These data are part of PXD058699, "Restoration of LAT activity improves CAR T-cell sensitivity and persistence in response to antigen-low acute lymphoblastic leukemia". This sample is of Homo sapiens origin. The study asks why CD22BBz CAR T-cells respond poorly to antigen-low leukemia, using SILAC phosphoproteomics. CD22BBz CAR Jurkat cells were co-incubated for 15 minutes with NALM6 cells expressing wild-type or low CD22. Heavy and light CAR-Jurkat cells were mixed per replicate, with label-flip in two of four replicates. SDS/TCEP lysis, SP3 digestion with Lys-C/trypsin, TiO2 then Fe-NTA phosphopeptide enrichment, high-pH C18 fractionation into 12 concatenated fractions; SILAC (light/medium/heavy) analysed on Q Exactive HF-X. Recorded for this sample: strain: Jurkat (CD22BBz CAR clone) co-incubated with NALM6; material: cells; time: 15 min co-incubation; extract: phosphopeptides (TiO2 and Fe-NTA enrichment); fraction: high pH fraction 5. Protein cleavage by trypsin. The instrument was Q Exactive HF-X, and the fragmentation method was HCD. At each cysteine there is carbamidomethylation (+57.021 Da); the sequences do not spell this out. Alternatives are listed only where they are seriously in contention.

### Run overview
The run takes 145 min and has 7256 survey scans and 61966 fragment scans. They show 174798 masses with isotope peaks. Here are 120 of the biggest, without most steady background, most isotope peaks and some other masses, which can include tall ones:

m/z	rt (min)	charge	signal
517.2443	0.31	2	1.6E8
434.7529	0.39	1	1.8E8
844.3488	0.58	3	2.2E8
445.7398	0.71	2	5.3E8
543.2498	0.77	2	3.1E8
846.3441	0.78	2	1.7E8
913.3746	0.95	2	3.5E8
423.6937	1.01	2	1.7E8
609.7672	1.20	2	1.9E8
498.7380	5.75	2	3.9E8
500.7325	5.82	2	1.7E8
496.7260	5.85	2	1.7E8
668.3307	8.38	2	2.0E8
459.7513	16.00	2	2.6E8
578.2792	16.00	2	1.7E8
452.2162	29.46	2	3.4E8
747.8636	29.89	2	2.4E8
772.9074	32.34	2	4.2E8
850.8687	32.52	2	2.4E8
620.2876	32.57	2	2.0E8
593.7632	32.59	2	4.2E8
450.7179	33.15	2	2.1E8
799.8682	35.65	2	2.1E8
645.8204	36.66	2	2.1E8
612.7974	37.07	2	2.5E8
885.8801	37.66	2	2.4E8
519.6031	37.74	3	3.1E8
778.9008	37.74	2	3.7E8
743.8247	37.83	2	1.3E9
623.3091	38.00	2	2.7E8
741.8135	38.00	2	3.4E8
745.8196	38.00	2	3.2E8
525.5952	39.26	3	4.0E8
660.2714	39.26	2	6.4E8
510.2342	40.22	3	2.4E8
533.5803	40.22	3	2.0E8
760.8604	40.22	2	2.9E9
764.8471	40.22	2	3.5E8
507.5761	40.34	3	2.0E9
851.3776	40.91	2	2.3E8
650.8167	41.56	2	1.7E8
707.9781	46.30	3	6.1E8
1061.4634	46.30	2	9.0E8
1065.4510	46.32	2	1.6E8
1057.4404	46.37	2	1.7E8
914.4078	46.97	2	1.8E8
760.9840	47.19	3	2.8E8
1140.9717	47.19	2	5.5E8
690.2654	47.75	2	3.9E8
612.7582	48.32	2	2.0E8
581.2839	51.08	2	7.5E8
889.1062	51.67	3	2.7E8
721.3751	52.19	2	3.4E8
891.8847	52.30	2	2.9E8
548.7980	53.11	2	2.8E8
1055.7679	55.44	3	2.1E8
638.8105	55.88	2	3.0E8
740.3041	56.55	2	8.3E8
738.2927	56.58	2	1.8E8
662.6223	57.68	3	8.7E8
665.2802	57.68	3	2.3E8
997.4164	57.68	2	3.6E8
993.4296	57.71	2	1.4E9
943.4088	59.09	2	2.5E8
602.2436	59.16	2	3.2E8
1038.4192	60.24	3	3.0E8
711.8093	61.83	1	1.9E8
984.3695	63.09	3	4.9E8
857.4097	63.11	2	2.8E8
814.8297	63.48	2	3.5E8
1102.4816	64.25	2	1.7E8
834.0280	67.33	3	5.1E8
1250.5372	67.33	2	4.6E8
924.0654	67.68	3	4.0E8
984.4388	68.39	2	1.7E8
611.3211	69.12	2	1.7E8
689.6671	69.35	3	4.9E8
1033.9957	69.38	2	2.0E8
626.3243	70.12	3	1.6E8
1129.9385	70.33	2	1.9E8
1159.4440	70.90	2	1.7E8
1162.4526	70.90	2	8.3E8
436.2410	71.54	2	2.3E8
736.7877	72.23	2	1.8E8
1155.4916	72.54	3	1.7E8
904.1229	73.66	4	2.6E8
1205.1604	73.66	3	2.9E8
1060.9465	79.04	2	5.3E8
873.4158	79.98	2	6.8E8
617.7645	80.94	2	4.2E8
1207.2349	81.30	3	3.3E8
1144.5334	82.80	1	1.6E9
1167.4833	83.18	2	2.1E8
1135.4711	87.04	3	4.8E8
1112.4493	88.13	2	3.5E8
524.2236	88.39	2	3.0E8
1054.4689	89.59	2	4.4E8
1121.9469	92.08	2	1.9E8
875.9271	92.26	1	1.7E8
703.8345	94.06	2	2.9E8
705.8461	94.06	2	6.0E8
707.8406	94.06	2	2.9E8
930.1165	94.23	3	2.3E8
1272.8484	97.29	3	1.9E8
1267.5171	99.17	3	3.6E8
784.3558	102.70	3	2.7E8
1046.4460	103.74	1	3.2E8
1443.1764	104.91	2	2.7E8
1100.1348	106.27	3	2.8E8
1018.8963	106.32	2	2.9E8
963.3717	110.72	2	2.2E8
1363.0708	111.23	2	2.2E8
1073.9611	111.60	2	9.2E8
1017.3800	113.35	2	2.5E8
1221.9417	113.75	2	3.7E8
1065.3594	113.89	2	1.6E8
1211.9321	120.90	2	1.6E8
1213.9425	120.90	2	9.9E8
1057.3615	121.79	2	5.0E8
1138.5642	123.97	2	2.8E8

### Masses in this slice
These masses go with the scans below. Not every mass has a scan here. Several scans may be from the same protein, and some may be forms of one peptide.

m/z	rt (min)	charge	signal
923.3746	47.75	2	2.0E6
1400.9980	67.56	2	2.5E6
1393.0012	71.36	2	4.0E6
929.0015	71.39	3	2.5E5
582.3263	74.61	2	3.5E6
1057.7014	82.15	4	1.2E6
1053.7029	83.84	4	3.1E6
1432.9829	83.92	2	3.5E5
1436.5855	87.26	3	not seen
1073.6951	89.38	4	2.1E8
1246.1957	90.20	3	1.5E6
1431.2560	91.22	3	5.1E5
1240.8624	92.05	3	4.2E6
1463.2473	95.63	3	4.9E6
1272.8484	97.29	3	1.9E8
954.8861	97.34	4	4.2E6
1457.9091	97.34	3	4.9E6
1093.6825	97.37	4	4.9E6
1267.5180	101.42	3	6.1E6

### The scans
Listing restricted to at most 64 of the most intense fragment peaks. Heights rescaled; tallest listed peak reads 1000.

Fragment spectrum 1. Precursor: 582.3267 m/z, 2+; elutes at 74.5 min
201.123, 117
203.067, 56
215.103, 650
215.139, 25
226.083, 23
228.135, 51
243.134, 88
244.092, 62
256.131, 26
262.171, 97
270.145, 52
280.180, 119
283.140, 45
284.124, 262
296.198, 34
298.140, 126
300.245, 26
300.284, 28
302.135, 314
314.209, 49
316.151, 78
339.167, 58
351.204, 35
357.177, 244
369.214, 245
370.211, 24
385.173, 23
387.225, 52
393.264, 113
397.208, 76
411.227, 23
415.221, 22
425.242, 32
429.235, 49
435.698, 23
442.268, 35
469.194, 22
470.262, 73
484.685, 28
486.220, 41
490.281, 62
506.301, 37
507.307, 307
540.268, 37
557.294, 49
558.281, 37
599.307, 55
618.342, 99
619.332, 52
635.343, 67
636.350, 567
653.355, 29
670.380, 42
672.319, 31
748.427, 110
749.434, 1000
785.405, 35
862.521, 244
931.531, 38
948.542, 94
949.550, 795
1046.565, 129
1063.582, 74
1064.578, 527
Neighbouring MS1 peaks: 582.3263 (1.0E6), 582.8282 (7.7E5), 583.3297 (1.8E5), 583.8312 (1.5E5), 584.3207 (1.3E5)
Call: VDSLLENLEK(+4)
Estimated probability: 99%
From: Heterogeneous nuclear ribonucleoproteins C1/C2 (HNRNPC, P07910) (or a close relative)
Ions assigned:
280.180 y2
393.264 y3
507.307 y4
636.350 y5
749.434 y6
862.521 y7
949.550 y8
1064.578 y9
215.103 b2
302.135 b3
415.221 b4
262.171 y2-H2O
490.281 y4-NH3
618.342 y5-H2O
1046.565 y9-H2O
284.124 b3-H2O
397.208 b4-H2O
387.225 a4
201.123 int SL
203.067 int DS
215.139 int LE-CO
226.083 int EN-H2O
228.135 int NL
243.134 int LE
244.092 int EN
296.198 int SLL-H2O
298.140 int DSL-H2O
314.209 int SLL
316.151 int DSL
339.167 int LEN-H2O
357.177 int LEN
429.235 int DSLL
470.262 int LLEN
486.220 int ENLE

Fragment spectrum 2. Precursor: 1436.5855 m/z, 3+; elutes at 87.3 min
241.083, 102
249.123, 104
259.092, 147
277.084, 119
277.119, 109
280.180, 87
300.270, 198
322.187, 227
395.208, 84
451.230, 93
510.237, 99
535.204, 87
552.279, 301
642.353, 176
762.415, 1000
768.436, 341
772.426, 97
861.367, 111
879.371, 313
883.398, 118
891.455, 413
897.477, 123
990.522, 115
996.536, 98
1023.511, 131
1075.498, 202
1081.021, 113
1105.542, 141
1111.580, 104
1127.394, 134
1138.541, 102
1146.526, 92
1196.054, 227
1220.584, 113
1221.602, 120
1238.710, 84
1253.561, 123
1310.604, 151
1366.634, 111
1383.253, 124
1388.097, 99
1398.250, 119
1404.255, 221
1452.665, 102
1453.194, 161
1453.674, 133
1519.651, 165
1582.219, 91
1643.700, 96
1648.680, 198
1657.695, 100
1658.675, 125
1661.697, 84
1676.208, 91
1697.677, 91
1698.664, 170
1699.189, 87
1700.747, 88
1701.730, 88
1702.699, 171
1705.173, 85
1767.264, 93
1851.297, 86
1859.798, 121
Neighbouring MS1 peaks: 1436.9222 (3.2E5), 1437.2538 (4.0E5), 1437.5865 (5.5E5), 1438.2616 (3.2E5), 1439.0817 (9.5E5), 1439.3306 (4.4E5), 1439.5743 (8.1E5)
Call: M(ox)ESEGGADDS(ph)AEEGDLLDDDDNEDR(+6)GDDQLELIK(+4)DDEK(+4)
Estimated probability: 70%
Runners-up: M(ox)ES(ph)EGGADDSAEEGDLLDDDDNEDR(+6)GDDQLELIK(+4)DDEK(+4), probability 20%
The fragments leave the site open.
From: Heterogeneous nuclear ribonucleoproteins C1/C2 (HNRNPC, P07910)
Ions assigned for the first candidate:
280.180 y2
395.208 y3
510.237 y4
642.353 y5
1238.710 y10
1023.511 y17 2+
1081.021 y18 2+
1138.541 y19 2+
1196.054 y20 2+
1253.561 y21 2+
1366.634 y23 2+
1452.665 y25 2+
1700.747 y29 2+
1851.297 y32 2+
277.084 b2

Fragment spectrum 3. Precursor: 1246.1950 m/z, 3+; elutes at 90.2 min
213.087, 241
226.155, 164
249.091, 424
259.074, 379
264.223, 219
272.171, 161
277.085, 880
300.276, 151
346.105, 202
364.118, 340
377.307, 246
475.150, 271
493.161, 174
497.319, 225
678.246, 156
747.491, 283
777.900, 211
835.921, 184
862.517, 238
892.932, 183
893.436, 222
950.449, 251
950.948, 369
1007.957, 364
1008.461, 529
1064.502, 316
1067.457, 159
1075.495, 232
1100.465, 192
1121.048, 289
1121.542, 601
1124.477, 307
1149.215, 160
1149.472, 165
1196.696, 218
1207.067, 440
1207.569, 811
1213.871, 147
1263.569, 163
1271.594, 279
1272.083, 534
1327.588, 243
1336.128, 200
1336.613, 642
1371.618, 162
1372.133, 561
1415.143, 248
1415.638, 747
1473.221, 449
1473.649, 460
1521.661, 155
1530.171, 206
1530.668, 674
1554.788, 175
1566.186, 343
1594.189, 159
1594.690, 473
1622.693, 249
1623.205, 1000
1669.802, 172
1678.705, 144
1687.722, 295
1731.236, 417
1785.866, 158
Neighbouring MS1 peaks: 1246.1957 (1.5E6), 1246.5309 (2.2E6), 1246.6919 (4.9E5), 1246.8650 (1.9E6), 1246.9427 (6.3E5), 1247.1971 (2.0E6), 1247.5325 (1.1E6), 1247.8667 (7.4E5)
Call: M(ox)ESEGGADDSAEEGDLLDDDDNEDR(+6)GDDQLELIK(+4)
Estimated probability: 99%
From: Heterogeneous nuclear ribonucleoproteins C1/C2 (HNRNPC, P07910)
Ions assigned:
264.223 y2
377.307 y3
747.491 y6
862.517 y7
1196.696 y10
1554.788 y13
777.900 y13 2+
892.932 y15 2+
950.449 y16 2+
1007.957 y17 2+
1064.502 y18 2+
1121.048 y19 2+
1207.067 y21 2+
1271.594 y22 2+
1371.618 y24 2+
1415.143 y25 2+
1530.171 y27 2+
1594.189 y29 2+
1622.693 y30 2+
277.085 b2
364.118 b3
493.161 b4
678.246 b7
1327.588 y23-NH3 2+
1521.661 y27-NH3 2+
1678.705 y31-NH3 2+
213.087 b2-CH4SO
259.074 b2-H2O
346.105 b3-H2O
475.150 b4-H2O
249.091 a2
893.436 y15 2+ isotope
950.948 y16 2+ isotope
1008.461 y17 2+ isotope
1121.542 y19 2+ isotope
1207.569 y21 2+ isotope
1415.638 y25 2+ isotope
1530.668 y27 2+ isotope
1594.690 y29 2+ isotope

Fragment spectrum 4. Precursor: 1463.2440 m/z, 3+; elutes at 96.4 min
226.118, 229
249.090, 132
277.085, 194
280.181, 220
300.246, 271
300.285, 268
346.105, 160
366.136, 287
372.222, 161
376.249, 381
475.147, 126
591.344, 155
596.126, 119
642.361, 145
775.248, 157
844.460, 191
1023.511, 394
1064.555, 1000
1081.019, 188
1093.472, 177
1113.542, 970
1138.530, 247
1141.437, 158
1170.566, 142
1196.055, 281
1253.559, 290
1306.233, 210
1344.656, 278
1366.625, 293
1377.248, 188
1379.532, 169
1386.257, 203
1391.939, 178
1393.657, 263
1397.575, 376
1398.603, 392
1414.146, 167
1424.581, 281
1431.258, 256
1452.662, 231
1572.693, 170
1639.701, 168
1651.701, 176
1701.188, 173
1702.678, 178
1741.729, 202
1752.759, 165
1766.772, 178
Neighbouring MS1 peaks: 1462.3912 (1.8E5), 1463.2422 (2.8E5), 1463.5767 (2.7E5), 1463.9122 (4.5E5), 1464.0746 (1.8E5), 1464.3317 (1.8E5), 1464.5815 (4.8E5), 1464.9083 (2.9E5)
Call: M(ox)ES(ph)EGGADDS(ph)AEEGDLLDDDDNEDR(+6)GDDQLELIK(+4)DDEK(+4)
Estimated probability: 90%
From: Heterogeneous nuclear ribonucleoproteins C1/C2 (HNRNPC, P07910)
Ions assigned:
280.181 y2
642.361 y5
844.460 y14 2+
1023.511 y17 2+
1081.019 y18 2+
1138.530 y19 2+
1196.055 y20 2+
1253.559 y21 2+
1366.625 y23 2+
1452.662 y25 2+
277.085 b2
1572.693 y27-H2O 2+
1766.772 y31-H3PO4 2+
346.105 b3-H3PO4
475.147 b4-H3PO4
775.248 b8-H3PO4
249.090 a2

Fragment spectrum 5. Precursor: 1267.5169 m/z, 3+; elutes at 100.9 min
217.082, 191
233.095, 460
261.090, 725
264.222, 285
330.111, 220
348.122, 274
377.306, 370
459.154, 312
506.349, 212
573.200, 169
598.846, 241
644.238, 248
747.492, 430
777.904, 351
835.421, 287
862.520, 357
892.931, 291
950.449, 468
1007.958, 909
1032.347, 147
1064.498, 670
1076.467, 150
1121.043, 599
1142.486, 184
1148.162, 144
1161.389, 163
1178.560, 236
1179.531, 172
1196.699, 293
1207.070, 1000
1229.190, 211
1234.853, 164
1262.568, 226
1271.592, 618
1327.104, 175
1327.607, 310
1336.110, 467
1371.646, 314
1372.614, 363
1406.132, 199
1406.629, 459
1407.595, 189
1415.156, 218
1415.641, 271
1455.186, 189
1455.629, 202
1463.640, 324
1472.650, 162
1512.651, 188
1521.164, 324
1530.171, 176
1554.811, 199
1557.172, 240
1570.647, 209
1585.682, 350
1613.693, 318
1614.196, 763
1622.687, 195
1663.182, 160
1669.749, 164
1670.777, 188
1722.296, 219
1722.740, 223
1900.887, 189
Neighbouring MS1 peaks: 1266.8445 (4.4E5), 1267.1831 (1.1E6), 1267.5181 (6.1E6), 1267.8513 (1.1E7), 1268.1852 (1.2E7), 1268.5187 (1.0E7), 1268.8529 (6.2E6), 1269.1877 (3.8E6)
Compared with scan 3, the neutral mass is about 63.97 Da heavier. Shared peaks include that scan's y15 2+, y16 2+, y17 2+, y18 2+, y19 2+, y21 2+, y22 2+ and y24 2+.
Call: MESEGGADDS(ph)AEEGDLLDDDDNEDR(+6)GDDQLELIK(+4)
Estimated probability: 60%
Runners-up: MES(ph)EGGADDSAEEGDLLDDDDNEDR(+6)GDDQLELIK(+4), probability 35%
The fragments leave the site open.
From: Heterogeneous nuclear ribonucleoproteins C1/C2 (HNRNPC, P07910)
Ions assigned for the first candidate:
264.222 y2
377.306 y3
506.349 y4
747.492 y6
862.520 y7
1196.699 y10
598.846 y10 2+
1554.811 y13
777.904 y13 2+
835.421 y14 2+
892.931 y15 2+
950.449 y16 2+
1007.958 y17 2+
1064.498 y18 2+
1121.043 y19 2+
1178.560 y20 2+
1207.070 y21 2+
1271.592 y22 2+
1336.110 y23 2+
1371.646 y24 2+
1512.651 y26 2+
261.090 b2
348.122 b3
1262.568 y22-H2O 2+
1327.104 y23-H2O 2+
1327.607 y23-NH3 2+
1406.132 y25-H3PO4 2+
1463.640 y26-H3PO4 2+
1521.164 y27-H3PO4 2+
1613.693 y30-H3PO4 2+
330.111 b3-H2O
459.154 b4-H2O
573.200 b6-H2O
644.238 b7-H2O
1032.347 b11-H3PO4
1161.389 b12-H3PO4
233.095 a2
1234.853 precursor-H3PO4 3+
217.082 int ES
1406.629 y25-H3PO4 2+ isotope
1614.196 y30-H3PO4 2+ isotope

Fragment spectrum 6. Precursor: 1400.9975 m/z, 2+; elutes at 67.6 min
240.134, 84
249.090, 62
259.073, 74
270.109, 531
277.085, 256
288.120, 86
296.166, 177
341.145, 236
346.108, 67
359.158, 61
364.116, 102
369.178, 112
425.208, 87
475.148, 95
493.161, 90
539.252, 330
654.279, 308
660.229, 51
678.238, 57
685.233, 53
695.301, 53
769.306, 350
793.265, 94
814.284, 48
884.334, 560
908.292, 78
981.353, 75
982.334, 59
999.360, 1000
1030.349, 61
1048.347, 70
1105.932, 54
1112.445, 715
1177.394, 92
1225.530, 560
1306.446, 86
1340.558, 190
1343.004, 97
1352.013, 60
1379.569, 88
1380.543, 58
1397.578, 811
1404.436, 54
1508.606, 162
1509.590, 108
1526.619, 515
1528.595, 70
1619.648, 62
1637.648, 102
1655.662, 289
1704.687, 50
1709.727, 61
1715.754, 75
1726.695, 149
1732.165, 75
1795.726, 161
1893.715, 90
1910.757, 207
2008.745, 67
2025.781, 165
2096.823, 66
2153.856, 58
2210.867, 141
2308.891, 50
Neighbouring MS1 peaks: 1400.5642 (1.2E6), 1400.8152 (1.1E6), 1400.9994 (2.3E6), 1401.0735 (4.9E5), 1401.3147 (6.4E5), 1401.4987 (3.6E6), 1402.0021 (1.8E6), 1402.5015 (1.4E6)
Compared with scan 3, the neutral mass is about 935.58 Da lighter. The peaks in common include scan 3's b2, b3, b4 and b7.
Call: M(ox)ESEGGADDS(ph)AEEGDLLDDDDNEDR(+6)
Estimated probability: 99%
From: Heterogeneous nuclear ribonucleoproteins C1/C2 (HNRNPC, P07910)
Ions assigned:
296.166 y2
425.208 y3
539.252 y4
654.279 y5
769.306 y6
884.334 y7
999.360 y8
1112.445 y9
1225.530 y10
1340.558 y11
1397.578 y12
1526.619 y13
1655.662 y14
1726.695 y15
277.085 b2
364.116 b3
493.161 b4
678.238 b7
793.265 b8
908.292 b9
981.353 y8-H2O
982.334 y8-NH3
1379.569 y12-H2O
1380.543 y12-NH3
1508.606 y13-H2O
1509.590 y13-NH3
1637.648 y14-H2O
1795.726 y16-H3PO4
1910.757 y17-H3PO4
2025.781 y18-H3PO4
2096.823 y19-H3PO4
2210.867 y21-H3PO4
1105.932 y21-H3PO4 2+
259.073 b2-H2O
346.108 b3-H2O
475.148 b4-H2O
660.229 b7-H2O
1048.347 b11-H3PO4
1177.394 b12-H3PO4
1306.446 b13-H3PO4
249.090 a2
1352.013 precursor-H3PO4 2+

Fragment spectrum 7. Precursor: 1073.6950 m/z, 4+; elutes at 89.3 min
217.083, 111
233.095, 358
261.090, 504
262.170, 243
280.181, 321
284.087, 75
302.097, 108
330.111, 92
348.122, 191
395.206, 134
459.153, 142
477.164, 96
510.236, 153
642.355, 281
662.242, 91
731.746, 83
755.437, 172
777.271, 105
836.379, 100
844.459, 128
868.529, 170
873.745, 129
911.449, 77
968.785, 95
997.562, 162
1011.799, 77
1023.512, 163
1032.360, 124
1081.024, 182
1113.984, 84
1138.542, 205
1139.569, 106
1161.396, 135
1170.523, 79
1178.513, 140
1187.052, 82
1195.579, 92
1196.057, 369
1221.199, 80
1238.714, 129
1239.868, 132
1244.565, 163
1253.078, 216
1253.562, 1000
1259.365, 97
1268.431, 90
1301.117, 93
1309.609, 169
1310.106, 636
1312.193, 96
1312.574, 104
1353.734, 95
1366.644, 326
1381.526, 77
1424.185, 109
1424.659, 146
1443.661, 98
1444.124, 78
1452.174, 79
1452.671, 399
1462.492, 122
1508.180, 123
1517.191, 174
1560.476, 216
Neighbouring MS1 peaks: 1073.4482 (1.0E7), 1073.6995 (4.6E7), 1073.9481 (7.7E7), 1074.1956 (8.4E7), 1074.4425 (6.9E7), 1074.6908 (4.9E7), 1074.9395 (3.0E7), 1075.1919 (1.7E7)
Against scan 4, this peptide measures about 95.96 Da lighter. Recurring here: that scan's y14 2+, y17 2+, y18 2+, y19 2+, y20 2+, y21 2+, y23 2+ and y25 2+.
Call: MESEGGADDS(ph)AEEGDLLDDDDNEDR(+6)GDDQLELIK(+4)DDEK(+4)
Estimated probability: 99%
From: Heterogeneous nuclear ribonucleoproteins C1/C2 (HNRNPC, P07910)
Ions assigned:
280.181 y2
395.206 y3
510.236 y4
642.355 y5
755.437 y6
868.529 y7
997.562 y8
1238.714 y10
1353.734 y11
844.459 y14 2+
1023.512 y17 2+
1081.024 y18 2+
1138.542 y19 2+
1196.057 y20 2+
1253.562 y21 2+
1310.106 y22 2+
873.745 y22 3+
1366.644 y23 2+
911.449 y23 3+
1424.185 y24 2+
1452.671 y25 2+
968.785 y25 3+
1517.191 y26 2+
1011.799 y26 3+
261.090 b2
348.122 b3
477.164 b4
662.242 b7
777.271 b8
1259.365 b12
1560.476 b15
262.170 y2-H2O
1187.052 y20-H2O 2+
1244.565 y21-H2O 2+
1301.117 y22-H2O 2+
1443.661 y25-H2O 2+
1508.180 y26-H2O 2+
330.111 b3-H2O
459.153 b4-H2O
1032.360 b11-H3PO4
1161.396 b12-H3PO4
1462.492 b15-H3PO4
233.095 a2
217.083 int ES
302.097 int ADD

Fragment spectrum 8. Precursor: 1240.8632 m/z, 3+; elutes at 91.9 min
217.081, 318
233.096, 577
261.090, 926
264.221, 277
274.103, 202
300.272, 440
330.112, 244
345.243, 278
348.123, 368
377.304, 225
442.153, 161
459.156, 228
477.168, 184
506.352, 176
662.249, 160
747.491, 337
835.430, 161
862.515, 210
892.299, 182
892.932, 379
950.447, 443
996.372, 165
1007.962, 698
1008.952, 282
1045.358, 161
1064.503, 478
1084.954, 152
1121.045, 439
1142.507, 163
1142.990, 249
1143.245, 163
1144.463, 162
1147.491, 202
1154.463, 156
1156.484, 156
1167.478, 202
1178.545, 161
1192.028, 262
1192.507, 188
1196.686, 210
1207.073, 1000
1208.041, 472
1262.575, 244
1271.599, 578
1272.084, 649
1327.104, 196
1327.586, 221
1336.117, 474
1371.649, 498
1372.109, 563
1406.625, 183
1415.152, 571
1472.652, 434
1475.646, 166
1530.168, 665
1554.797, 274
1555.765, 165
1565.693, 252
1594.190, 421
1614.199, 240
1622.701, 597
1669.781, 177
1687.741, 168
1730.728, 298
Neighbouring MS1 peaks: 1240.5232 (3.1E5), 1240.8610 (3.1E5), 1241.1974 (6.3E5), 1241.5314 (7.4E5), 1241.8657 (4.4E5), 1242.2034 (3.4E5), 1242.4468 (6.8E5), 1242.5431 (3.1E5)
Relative to scan 3, this peptide measures about 16.00 Da lighter. Shared peaks include scan 3's y18 2+, y19 2+, y21 2+, y22 2+, y25 2+, y27 2+, y29 2+ and y30 2+. Shifted by that mass: scan 3's b2 to 261.090, b3 to 348.123, b4 to 477.168, b7 to 662.249.
Call: MESEGGADDSAEEGDLLDDDDNEDR(+6)GDDQLELIK(+4)
Estimated probability: 99%
From: Heterogeneous nuclear ribonucleoproteins C1/C2 (HNRNPC, P07910)
Ions assigned:
264.221 y2
377.304 y3
506.352 y4
747.491 y6
862.515 y7
1196.686 y10
1554.797 y13
835.430 y14 2+
892.932 y15 2+
950.447 y16 2+
1007.962 y17 2+
1064.503 y18 2+
1121.045 y19 2+
1178.545 y20 2+
1207.073 y21 2+
1271.599 y22 2+
1336.117 y23 2+
1371.649 y24 2+
1415.152 y25 2+
1472.652 y26 2+
1530.168 y27 2+
1565.693 y28 2+
1594.190 y29 2+
1622.701 y30 2+
1730.728 y32 2+
261.090 b2
348.123 b3
477.168 b4
662.249 b7
892.299 b9
1262.575 y22-H2O 2+
1327.104 y23-H2O 2+
1327.586 y23-NH3 2+
1406.625 y25-NH3 2+
1614.199 y30-NH3 2+
330.112 b3-H2O
459.156 b4-H2O
233.096 a2
217.081 int ES
274.103 int SEG

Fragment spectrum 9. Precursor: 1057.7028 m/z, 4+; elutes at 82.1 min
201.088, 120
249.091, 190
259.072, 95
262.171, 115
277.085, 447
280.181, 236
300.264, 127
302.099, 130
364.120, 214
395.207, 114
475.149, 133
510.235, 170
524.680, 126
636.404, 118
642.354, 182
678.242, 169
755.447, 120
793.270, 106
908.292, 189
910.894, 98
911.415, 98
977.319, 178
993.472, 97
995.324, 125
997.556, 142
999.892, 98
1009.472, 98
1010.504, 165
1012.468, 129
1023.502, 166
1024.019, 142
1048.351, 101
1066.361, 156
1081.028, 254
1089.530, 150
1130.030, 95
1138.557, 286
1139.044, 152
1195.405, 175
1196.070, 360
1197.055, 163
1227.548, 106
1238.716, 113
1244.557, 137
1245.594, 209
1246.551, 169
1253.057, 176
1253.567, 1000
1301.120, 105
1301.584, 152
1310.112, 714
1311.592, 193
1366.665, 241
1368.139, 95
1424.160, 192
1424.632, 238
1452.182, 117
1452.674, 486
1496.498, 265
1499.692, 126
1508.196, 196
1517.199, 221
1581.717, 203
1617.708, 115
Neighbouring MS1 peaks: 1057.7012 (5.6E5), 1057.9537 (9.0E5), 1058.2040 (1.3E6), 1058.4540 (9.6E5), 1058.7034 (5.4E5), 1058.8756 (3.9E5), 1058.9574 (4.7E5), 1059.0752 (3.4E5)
Relative to scan 4, this peptide measures about 159.93 Da lighter. The peaks in common include scan 4's b2, y2, y5, y17 2+, y18 2+, y20 2+, y21 2+ and y25 2+.
Call: M(ox)ESEGGADDSAEEGDLLDDDDNEDR(+6)GDDQLELIK(+4)DDEK(+4)
Estimated probability: 99%
From: Heterogeneous nuclear ribonucleoproteins C1/C2 (HNRNPC, P07910)
Ions assigned:
280.181 y2
395.207 y3
510.235 y4
642.354 y5
755.447 y6
997.556 y8
1238.716 y10
1023.502 y17 2+
1081.028 y18 2+
1196.070 y20 2+
1253.567 y21 2+
1310.112 y22 2+
1366.665 y23 2+
1424.160 y24 2+
1452.674 y25 2+
1517.199 y26 2+
1581.717 y27 2+
277.085 b2
364.120 b3
678.242 b7
793.270 b8
908.292 b9
995.324 b10
1066.361 b11
1195.405 b12
1496.498 b15
262.171 y2-H2O
1130.030 y19-NH3 2+
1244.557 y21-H2O 2+
1301.120 y22-H2O 2+
1301.584 y22-NH3 2+
1508.196 y26-H2O 2+
259.072 b2-H2O
475.149 b4-H2O
977.319 b10-H2O
1048.351 b11-H2O
249.091 a2
201.088 int AE
302.099 int ADD

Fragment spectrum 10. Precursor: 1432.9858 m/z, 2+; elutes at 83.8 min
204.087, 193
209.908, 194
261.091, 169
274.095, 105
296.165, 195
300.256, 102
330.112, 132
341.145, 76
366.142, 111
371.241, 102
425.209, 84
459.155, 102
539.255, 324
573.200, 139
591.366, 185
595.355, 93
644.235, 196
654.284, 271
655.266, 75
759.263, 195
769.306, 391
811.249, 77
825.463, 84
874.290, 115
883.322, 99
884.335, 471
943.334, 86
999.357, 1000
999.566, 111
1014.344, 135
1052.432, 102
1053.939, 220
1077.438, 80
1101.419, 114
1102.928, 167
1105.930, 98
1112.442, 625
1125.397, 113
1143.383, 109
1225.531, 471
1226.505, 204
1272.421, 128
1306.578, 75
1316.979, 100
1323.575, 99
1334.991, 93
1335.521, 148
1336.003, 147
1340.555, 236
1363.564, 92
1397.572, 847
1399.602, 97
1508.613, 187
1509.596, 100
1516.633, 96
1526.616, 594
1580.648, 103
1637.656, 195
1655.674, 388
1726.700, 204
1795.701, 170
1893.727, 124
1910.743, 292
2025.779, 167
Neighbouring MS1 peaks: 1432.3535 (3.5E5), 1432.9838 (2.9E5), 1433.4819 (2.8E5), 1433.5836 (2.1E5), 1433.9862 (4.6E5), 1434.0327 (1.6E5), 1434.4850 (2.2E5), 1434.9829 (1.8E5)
Relative to scan 6, this peptide measures about 63.98 Da heavier. Recurring here: scan 6's y8, y9, y10, y11, y12, y13, y14 and y15.
Call: MES(ph)EGGADDS(ph)AEEGDLLDDDDNEDR(+6)
Estimated probability: 99%
From: Heterogeneous nuclear ribonucleoproteins C1/C2 (HNRNPC, P07910)
Ions assigned:
296.165 y2
425.209 y3
539.255 y4
654.284 y5
769.306 y6
884.335 y7
999.357 y8
1112.442 y9
1225.531 y10
1340.555 y11
1397.572 y12
1526.616 y13
1655.674 y14
1726.700 y15
1893.727 y16
261.091 b2
1508.613 y13-H2O
1509.596 y13-NH3
1637.656 y14-H2O
1795.701 y16-H3PO4
1910.743 y17-H3PO4
2025.779 y18-H3PO4
1077.438 y20-H3PO4 2+
1105.930 y21-H3PO4 2+
330.112 b3-H3PO4
459.155 b4-H3PO4
573.200 b6-H3PO4
644.235 b7-H3PO4
759.263 b8-H3PO4
874.290 b9-H3PO4

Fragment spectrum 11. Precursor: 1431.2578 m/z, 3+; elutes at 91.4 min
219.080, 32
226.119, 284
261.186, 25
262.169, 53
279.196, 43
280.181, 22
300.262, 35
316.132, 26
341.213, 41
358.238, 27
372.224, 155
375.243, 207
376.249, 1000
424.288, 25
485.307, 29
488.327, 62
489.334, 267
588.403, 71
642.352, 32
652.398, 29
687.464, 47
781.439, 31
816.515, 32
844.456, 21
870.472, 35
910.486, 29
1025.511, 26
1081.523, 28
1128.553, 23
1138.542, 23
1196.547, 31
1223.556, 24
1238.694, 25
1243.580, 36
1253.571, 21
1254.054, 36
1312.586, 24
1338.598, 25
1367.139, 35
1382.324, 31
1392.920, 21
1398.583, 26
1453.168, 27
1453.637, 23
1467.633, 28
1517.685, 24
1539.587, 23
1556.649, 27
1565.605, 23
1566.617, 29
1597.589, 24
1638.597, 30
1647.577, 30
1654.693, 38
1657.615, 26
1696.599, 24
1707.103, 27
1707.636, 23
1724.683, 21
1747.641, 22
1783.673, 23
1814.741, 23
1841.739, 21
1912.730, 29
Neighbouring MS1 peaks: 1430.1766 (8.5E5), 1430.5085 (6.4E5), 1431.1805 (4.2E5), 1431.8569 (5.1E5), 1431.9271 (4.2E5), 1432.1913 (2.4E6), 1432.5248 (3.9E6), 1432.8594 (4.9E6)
Call: MES(ph)EGGADDSAEEGDLLDDDDNEDR(+6)GDDQLELIK(+4)DDEK(+4)
Estimated probability: 30%
Runners-up: MESEGGADDS(ph)AEEGDLLDDDDNEDR(+6)GDDQLELIK(+4)DDEK(+4), probability 30%
The fragments leave the site open.
From: Heterogeneous nuclear ribonucleoproteins C1/C2 (HNRNPC, P07910), if the peptide is right
Ions assigned for the first candidate:
280.181 y2
642.352 y5
1238.694 y10
844.456 y14 2+
1138.542 y19 2+
1253.571 y21 2+
262.169 y2-H2O
1398.583 precursor-H3PO4 3+

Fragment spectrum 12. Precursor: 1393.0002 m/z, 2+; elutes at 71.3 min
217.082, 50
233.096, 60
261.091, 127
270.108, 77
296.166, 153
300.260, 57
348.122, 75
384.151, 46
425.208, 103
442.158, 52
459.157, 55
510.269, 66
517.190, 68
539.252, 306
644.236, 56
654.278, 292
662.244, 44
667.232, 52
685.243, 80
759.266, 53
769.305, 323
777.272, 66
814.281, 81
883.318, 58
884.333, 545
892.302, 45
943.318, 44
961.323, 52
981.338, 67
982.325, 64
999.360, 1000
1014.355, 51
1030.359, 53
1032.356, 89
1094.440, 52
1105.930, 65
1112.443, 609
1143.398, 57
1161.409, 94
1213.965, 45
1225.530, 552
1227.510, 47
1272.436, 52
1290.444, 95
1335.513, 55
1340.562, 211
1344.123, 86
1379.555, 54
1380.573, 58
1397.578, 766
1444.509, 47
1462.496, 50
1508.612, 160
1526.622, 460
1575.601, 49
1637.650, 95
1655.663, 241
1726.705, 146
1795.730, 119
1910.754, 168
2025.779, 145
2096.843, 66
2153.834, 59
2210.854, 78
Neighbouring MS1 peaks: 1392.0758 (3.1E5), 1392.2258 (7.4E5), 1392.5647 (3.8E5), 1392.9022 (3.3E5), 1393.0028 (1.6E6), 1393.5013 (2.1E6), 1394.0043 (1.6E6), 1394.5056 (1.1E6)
Against scan 10, the neutral mass is about 79.97 Da lighter. Recurring here: scan 10's y8, y9, y10, y11, y12, y13, y14 and y15.
Call: MESEGGADDS(ph)AEEGDLLDDDDNEDR(+6)
Estimated probability: 99%
From: Heterogeneous nuclear ribonucleoproteins C1/C2 (HNRNPC, P07910)
Ions assigned:
296.166 y2
425.208 y3
539.252 y4
654.278 y5
769.305 y6
884.333 y7
999.360 y8
1112.443 y9
1225.530 y10
1340.562 y11
1397.578 y12
1526.622 y13
1655.663 y14
1726.705 y15
261.091 b2
348.122 b3
662.244 b7
777.272 b8
892.302 b9
982.325 y8-NH3
1094.440 y9-H2O
1379.555 y12-H2O
1508.612 y13-H2O
1637.650 y14-H2O
1795.730 y16-H3PO4
1910.754 y17-H3PO4
2025.779 y18-H3PO4
2153.834 y20-H3PO4
2210.854 y21-H3PO4
1105.930 y21-H3PO4 2+
1213.965 y23-H3PO4 2+
459.157 b4-H2O
644.236 b7-H2O
759.266 b8-H2O
961.323 b10-H3PO4
1032.356 b11-H3PO4
1161.409 b12-H3PO4
1290.444 b13-H3PO4
1462.496 b15-H3PO4
233.096 a2
217.082 int ES

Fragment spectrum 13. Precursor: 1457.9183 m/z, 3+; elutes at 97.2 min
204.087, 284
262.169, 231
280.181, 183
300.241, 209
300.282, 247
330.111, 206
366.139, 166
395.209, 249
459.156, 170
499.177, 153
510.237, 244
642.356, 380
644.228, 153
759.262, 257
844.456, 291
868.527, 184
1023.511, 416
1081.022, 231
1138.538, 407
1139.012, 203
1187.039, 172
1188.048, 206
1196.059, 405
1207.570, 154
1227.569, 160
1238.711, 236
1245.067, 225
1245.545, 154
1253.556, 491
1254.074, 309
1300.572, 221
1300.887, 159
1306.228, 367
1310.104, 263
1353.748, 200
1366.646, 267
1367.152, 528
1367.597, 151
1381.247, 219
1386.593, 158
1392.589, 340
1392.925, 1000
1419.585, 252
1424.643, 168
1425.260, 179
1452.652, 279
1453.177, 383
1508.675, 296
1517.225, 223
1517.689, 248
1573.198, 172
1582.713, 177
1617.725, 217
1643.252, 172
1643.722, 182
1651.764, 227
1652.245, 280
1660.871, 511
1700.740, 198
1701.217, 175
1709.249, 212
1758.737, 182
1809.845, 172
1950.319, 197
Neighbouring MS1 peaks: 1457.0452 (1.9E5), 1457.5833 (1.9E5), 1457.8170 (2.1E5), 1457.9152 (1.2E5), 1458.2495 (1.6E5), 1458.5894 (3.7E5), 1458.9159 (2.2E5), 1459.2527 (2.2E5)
Relative to scan 7, the neutral mass is about 79.98 Da heavier. Recurring here: that scan's y17 2+, y18 2+, y19 2+, y20 2+, y21 2+, y22 2+, y23 2+ and y25 2+.
Call: MES(ph)EGGADDS(ph)AEEGDLLDDDDNEDR(+6)GDDQLELIK(+4)DDEK(+4)
Estimated probability: 99%
From: Heterogeneous nuclear ribonucleoproteins C1/C2 (HNRNPC, P07910)
Ions assigned:
280.181 y2
395.209 y3
510.237 y4
642.356 y5
868.527 y7
1238.711 y10
1353.748 y11
844.456 y14 2+
1023.511 y17 2+
1081.022 y18 2+
1138.538 y19 2+
1196.059 y20 2+
1253.556 y21 2+
1310.104 y22 2+
1366.646 y23 2+
1452.652 y25 2+
1517.225 y26 2+
1700.740 y29 2+
262.169 y2-H2O
1187.039 y20-H2O 2+
1245.067 y21-NH3 2+
1508.675 y26-NH3 2+
1573.198 y27-NH3 2+
1651.764 y29-H3PO4 2+
1709.249 y30-H3PO4 2+
330.111 b3-H3PO4
459.156 b4-H3PO4
644.228 b7-H3PO4
759.262 b8-H3PO4
1425.260 precursor-H3PO4 3+
1367.152 y23 2+ isotope

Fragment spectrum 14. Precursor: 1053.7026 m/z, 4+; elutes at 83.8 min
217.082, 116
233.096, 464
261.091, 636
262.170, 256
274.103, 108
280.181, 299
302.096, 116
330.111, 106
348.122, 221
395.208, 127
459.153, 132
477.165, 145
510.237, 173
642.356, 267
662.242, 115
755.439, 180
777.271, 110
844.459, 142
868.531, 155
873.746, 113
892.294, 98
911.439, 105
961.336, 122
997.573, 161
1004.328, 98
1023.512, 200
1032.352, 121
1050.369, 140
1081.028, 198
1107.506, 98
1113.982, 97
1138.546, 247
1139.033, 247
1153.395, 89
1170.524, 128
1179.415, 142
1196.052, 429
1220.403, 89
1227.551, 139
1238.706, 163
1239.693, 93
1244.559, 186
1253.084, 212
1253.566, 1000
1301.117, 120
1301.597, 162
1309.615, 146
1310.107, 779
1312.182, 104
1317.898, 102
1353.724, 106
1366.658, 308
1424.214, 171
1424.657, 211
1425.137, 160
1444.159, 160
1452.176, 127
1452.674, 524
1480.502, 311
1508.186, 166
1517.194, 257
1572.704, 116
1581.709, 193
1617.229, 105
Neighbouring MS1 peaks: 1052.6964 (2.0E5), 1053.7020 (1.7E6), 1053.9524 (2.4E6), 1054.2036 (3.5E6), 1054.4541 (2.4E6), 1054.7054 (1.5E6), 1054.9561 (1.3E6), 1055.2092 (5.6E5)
Compared with scan 9, this peptide measures about 16.00 Da lighter. Recurring here: that scan's y18 2+, y20 2+, y21 2+, y22 2+, y23 2+, y25 2+, y26 2+ and y27 2+. Moved by the same mass: scan 9's b2 to 261.091, b3 to 348.122, b7 to 662.242, b8 to 777.271, b9 to 892.294.
Call: MESEGGADDSAEEGDLLDDDDNEDR(+6)GDDQLELIK(+4)DDEK(+4)
Estimated probability: 99%
From: Heterogeneous nuclear ribonucleoproteins C1/C2 (HNRNPC, P07910)
Ions assigned:
280.181 y2
395.208 y3
510.237 y4
642.356 y5
755.439 y6
868.531 y7
997.573 y8
1238.706 y10
1353.724 y11
844.459 y14 2+
1023.512 y17 2+
1081.028 y18 2+
1138.546 y19 2+
1196.052 y20 2+
1253.566 y21 2+
1310.107 y22 2+
873.746 y22 3+
1366.658 y23 2+
911.439 y23 3+
1452.674 y25 2+
1517.194 y26 2+
1581.709 y27 2+
1617.229 y28 2+
1107.506 y29 3+
1317.898 y36 3+
261.091 b2
348.122 b3
477.165 b4
662.242 b7
777.271 b8
892.294 b9
1050.369 b11
1179.415 b12
1480.502 b15
262.170 y2-H2O
1244.559 y21-H2O 2+
1301.117 y22-H2O 2+
1301.597 y22-NH3 2+
1444.159 y25-NH3 2+
1508.186 y26-H2O 2+
1572.704 y27-H2O 2+
330.111 b3-H2O
459.153 b4-H2O
1032.352 b11-H2O
233.096 a2
217.082 int ES
274.103 int SEG
302.096 int ADD

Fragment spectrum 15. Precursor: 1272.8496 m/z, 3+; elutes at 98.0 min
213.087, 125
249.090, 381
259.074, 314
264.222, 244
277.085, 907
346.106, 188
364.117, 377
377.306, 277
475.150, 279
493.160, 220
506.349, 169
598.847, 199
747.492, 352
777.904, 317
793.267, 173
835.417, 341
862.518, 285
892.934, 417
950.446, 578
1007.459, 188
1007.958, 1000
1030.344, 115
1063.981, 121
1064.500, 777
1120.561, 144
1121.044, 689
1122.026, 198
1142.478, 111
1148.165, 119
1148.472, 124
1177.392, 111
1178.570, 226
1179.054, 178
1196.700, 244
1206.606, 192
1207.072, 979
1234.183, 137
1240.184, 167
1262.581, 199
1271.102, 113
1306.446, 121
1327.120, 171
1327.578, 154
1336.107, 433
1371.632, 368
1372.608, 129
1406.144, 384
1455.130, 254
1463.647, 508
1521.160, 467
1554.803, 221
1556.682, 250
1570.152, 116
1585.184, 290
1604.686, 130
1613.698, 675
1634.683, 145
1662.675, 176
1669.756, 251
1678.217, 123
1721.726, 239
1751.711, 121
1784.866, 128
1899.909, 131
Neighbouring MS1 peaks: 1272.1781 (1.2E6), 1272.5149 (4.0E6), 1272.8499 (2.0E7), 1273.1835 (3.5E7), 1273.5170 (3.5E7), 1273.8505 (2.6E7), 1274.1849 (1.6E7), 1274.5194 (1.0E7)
Against scan 3, this peptide measures about 79.96 Da heavier. The peaks in common include scan 3's y13 2+, y15 2+, y16 2+, y17 2+, y18 2+, y19 2+, y21 2+ and y24 2+. Moved by the same mass, divided by the ion's charge: scan 3's y25 2+ to 1455.130, y27 2+ to 1570.152.
Call: M(ox)ESEGGADDS(ph)AEEGDLLDDDDNEDR(+6)GDDQLELIK(+4)
Estimated probability: 99%
From: Heterogeneous nuclear ribonucleoproteins C1/C2 (HNRNPC, P07910)
Ions assigned:
264.222 y2
377.306 y3
506.349 y4
747.492 y6
862.518 y7
1196.700 y10
598.847 y10 2+
1554.803 y13
777.904 y13 2+
835.417 y14 2+
1784.866 y15
892.934 y15 2+
950.446 y16 2+
1007.958 y17 2+
1064.500 y18 2+
1121.044 y19 2+
1207.072 y21 2+
1336.107 y23 2+
1371.632 y24 2+
1455.130 y25 2+
1570.152 y27 2+
277.085 b2
364.117 b3
493.160 b4
793.267 b8
1262.581 y22-H2O 2+
1406.144 y25-H3PO4 2+
1463.647 y26-H3PO4 2+
1521.160 y27-H3PO4 2+
1556.682 y28-H3PO4 2+
1585.184 y29-H3PO4 2+
1613.698 y30-H3PO4 2+
1678.217 y31-H3PO4 2+
213.087 b2-CH4SO
259.074 b2-H2O
346.106 b3-H2O
475.150 b4-H2O
1177.392 b12-H3PO4
1306.446 b13-H3PO4
249.090 a2
1240.184 precursor-H3PO4 3+

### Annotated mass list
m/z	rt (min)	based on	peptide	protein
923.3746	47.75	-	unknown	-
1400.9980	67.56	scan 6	M(ox)ESEGGADDS(ph)AEEGDLLDDDDNEDR(+6)	HNRNPC
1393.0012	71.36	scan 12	MESEGGADDS(ph)AEEGDLLDDDDNEDR(+6)	HNRNPC
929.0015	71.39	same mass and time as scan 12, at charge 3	MESEGGADDS(ph)AEEGDLLDDDDNEDR(+6)	HNRNPC
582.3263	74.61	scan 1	VDSLLENLEK(+4)	HNRNPC (or a close relative)
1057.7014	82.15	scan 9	M(ox)ESEGGADDSAEEGDLLDDDDNEDR(+6)GDDQLELIK(+4)DDEK(+4)	HNRNPC
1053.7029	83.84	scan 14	MESEGGADDSAEEGDLLDDDDNEDR(+6)GDDQLELIK(+4)DDEK(+4)	HNRNPC
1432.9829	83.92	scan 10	MES(ph)EGGADDS(ph)AEEGDLLDDDDNEDR(+6)	HNRNPC
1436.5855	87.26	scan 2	M(ox)ESEGGADDS(ph)AEEGDLLDDDDNEDR(+6)GDDQLELIK(+4)DDEK(+4) (site uncertain)	HNRNPC
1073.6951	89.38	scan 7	MESEGGADDS(ph)AEEGDLLDDDDNEDR(+6)GDDQLELIK(+4)DDEK(+4)	HNRNPC
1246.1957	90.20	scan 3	M(ox)ESEGGADDSAEEGDLLDDDDNEDR(+6)GDDQLELIK(+4)	HNRNPC
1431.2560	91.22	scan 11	MES(ph)EGGADDSAEEGDLLDDDDNEDR(+6)GDDQLELIK(+4)DDEK(+4) (only a guess)	HNRNPC, if the peptide is right
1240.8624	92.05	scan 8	MESEGGADDSAEEGDLLDDDDNEDR(+6)GDDQLELIK(+4)	HNRNPC
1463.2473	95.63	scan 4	M(ox)ES(ph)EGGADDS(ph)AEEGDLLDDDDNEDR(+6)GDDQLELIK(+4)DDEK(+4)	HNRNPC
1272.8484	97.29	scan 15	M(ox)ESEGGADDS(ph)AEEGDLLDDDDNEDR(+6)GDDQLELIK(+4)	HNRNPC
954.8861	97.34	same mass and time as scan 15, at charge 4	M(ox)ESEGGADDS(ph)AEEGDLLDDDDNEDR(+6)GDDQLELIK(+4)	HNRNPC
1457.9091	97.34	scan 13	MES(ph)EGGADDS(ph)AEEGDLLDDDDNEDR(+6)GDDQLELIK(+4)DDEK(+4)	HNRNPC
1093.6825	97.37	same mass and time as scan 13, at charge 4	MES(ph)EGGADDS(ph)AEEGDLLDDDDNEDR(+6)GDDQLELIK(+4)DDEK(+4)	HNRNPC
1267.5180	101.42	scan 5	MESEGGADDS(ph)AEEGDLLDDDDNEDR(+6)GDDQLELIK(+4) (site uncertain)	HNRNPC

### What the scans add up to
- Scans 1, 2, 3, 4, 5, 6, 7, 8, 9, 10, 12, 13, 14 and 15: 4 peptides of Heterogeneous nuclear ribonucleoproteins C1/C2 (HNRNPC, P07910). These scans cover residues 207-216 and 251-288 of its 306 residues. 1 of the peptides could also come from a close relative. Scan 11 may belong here too.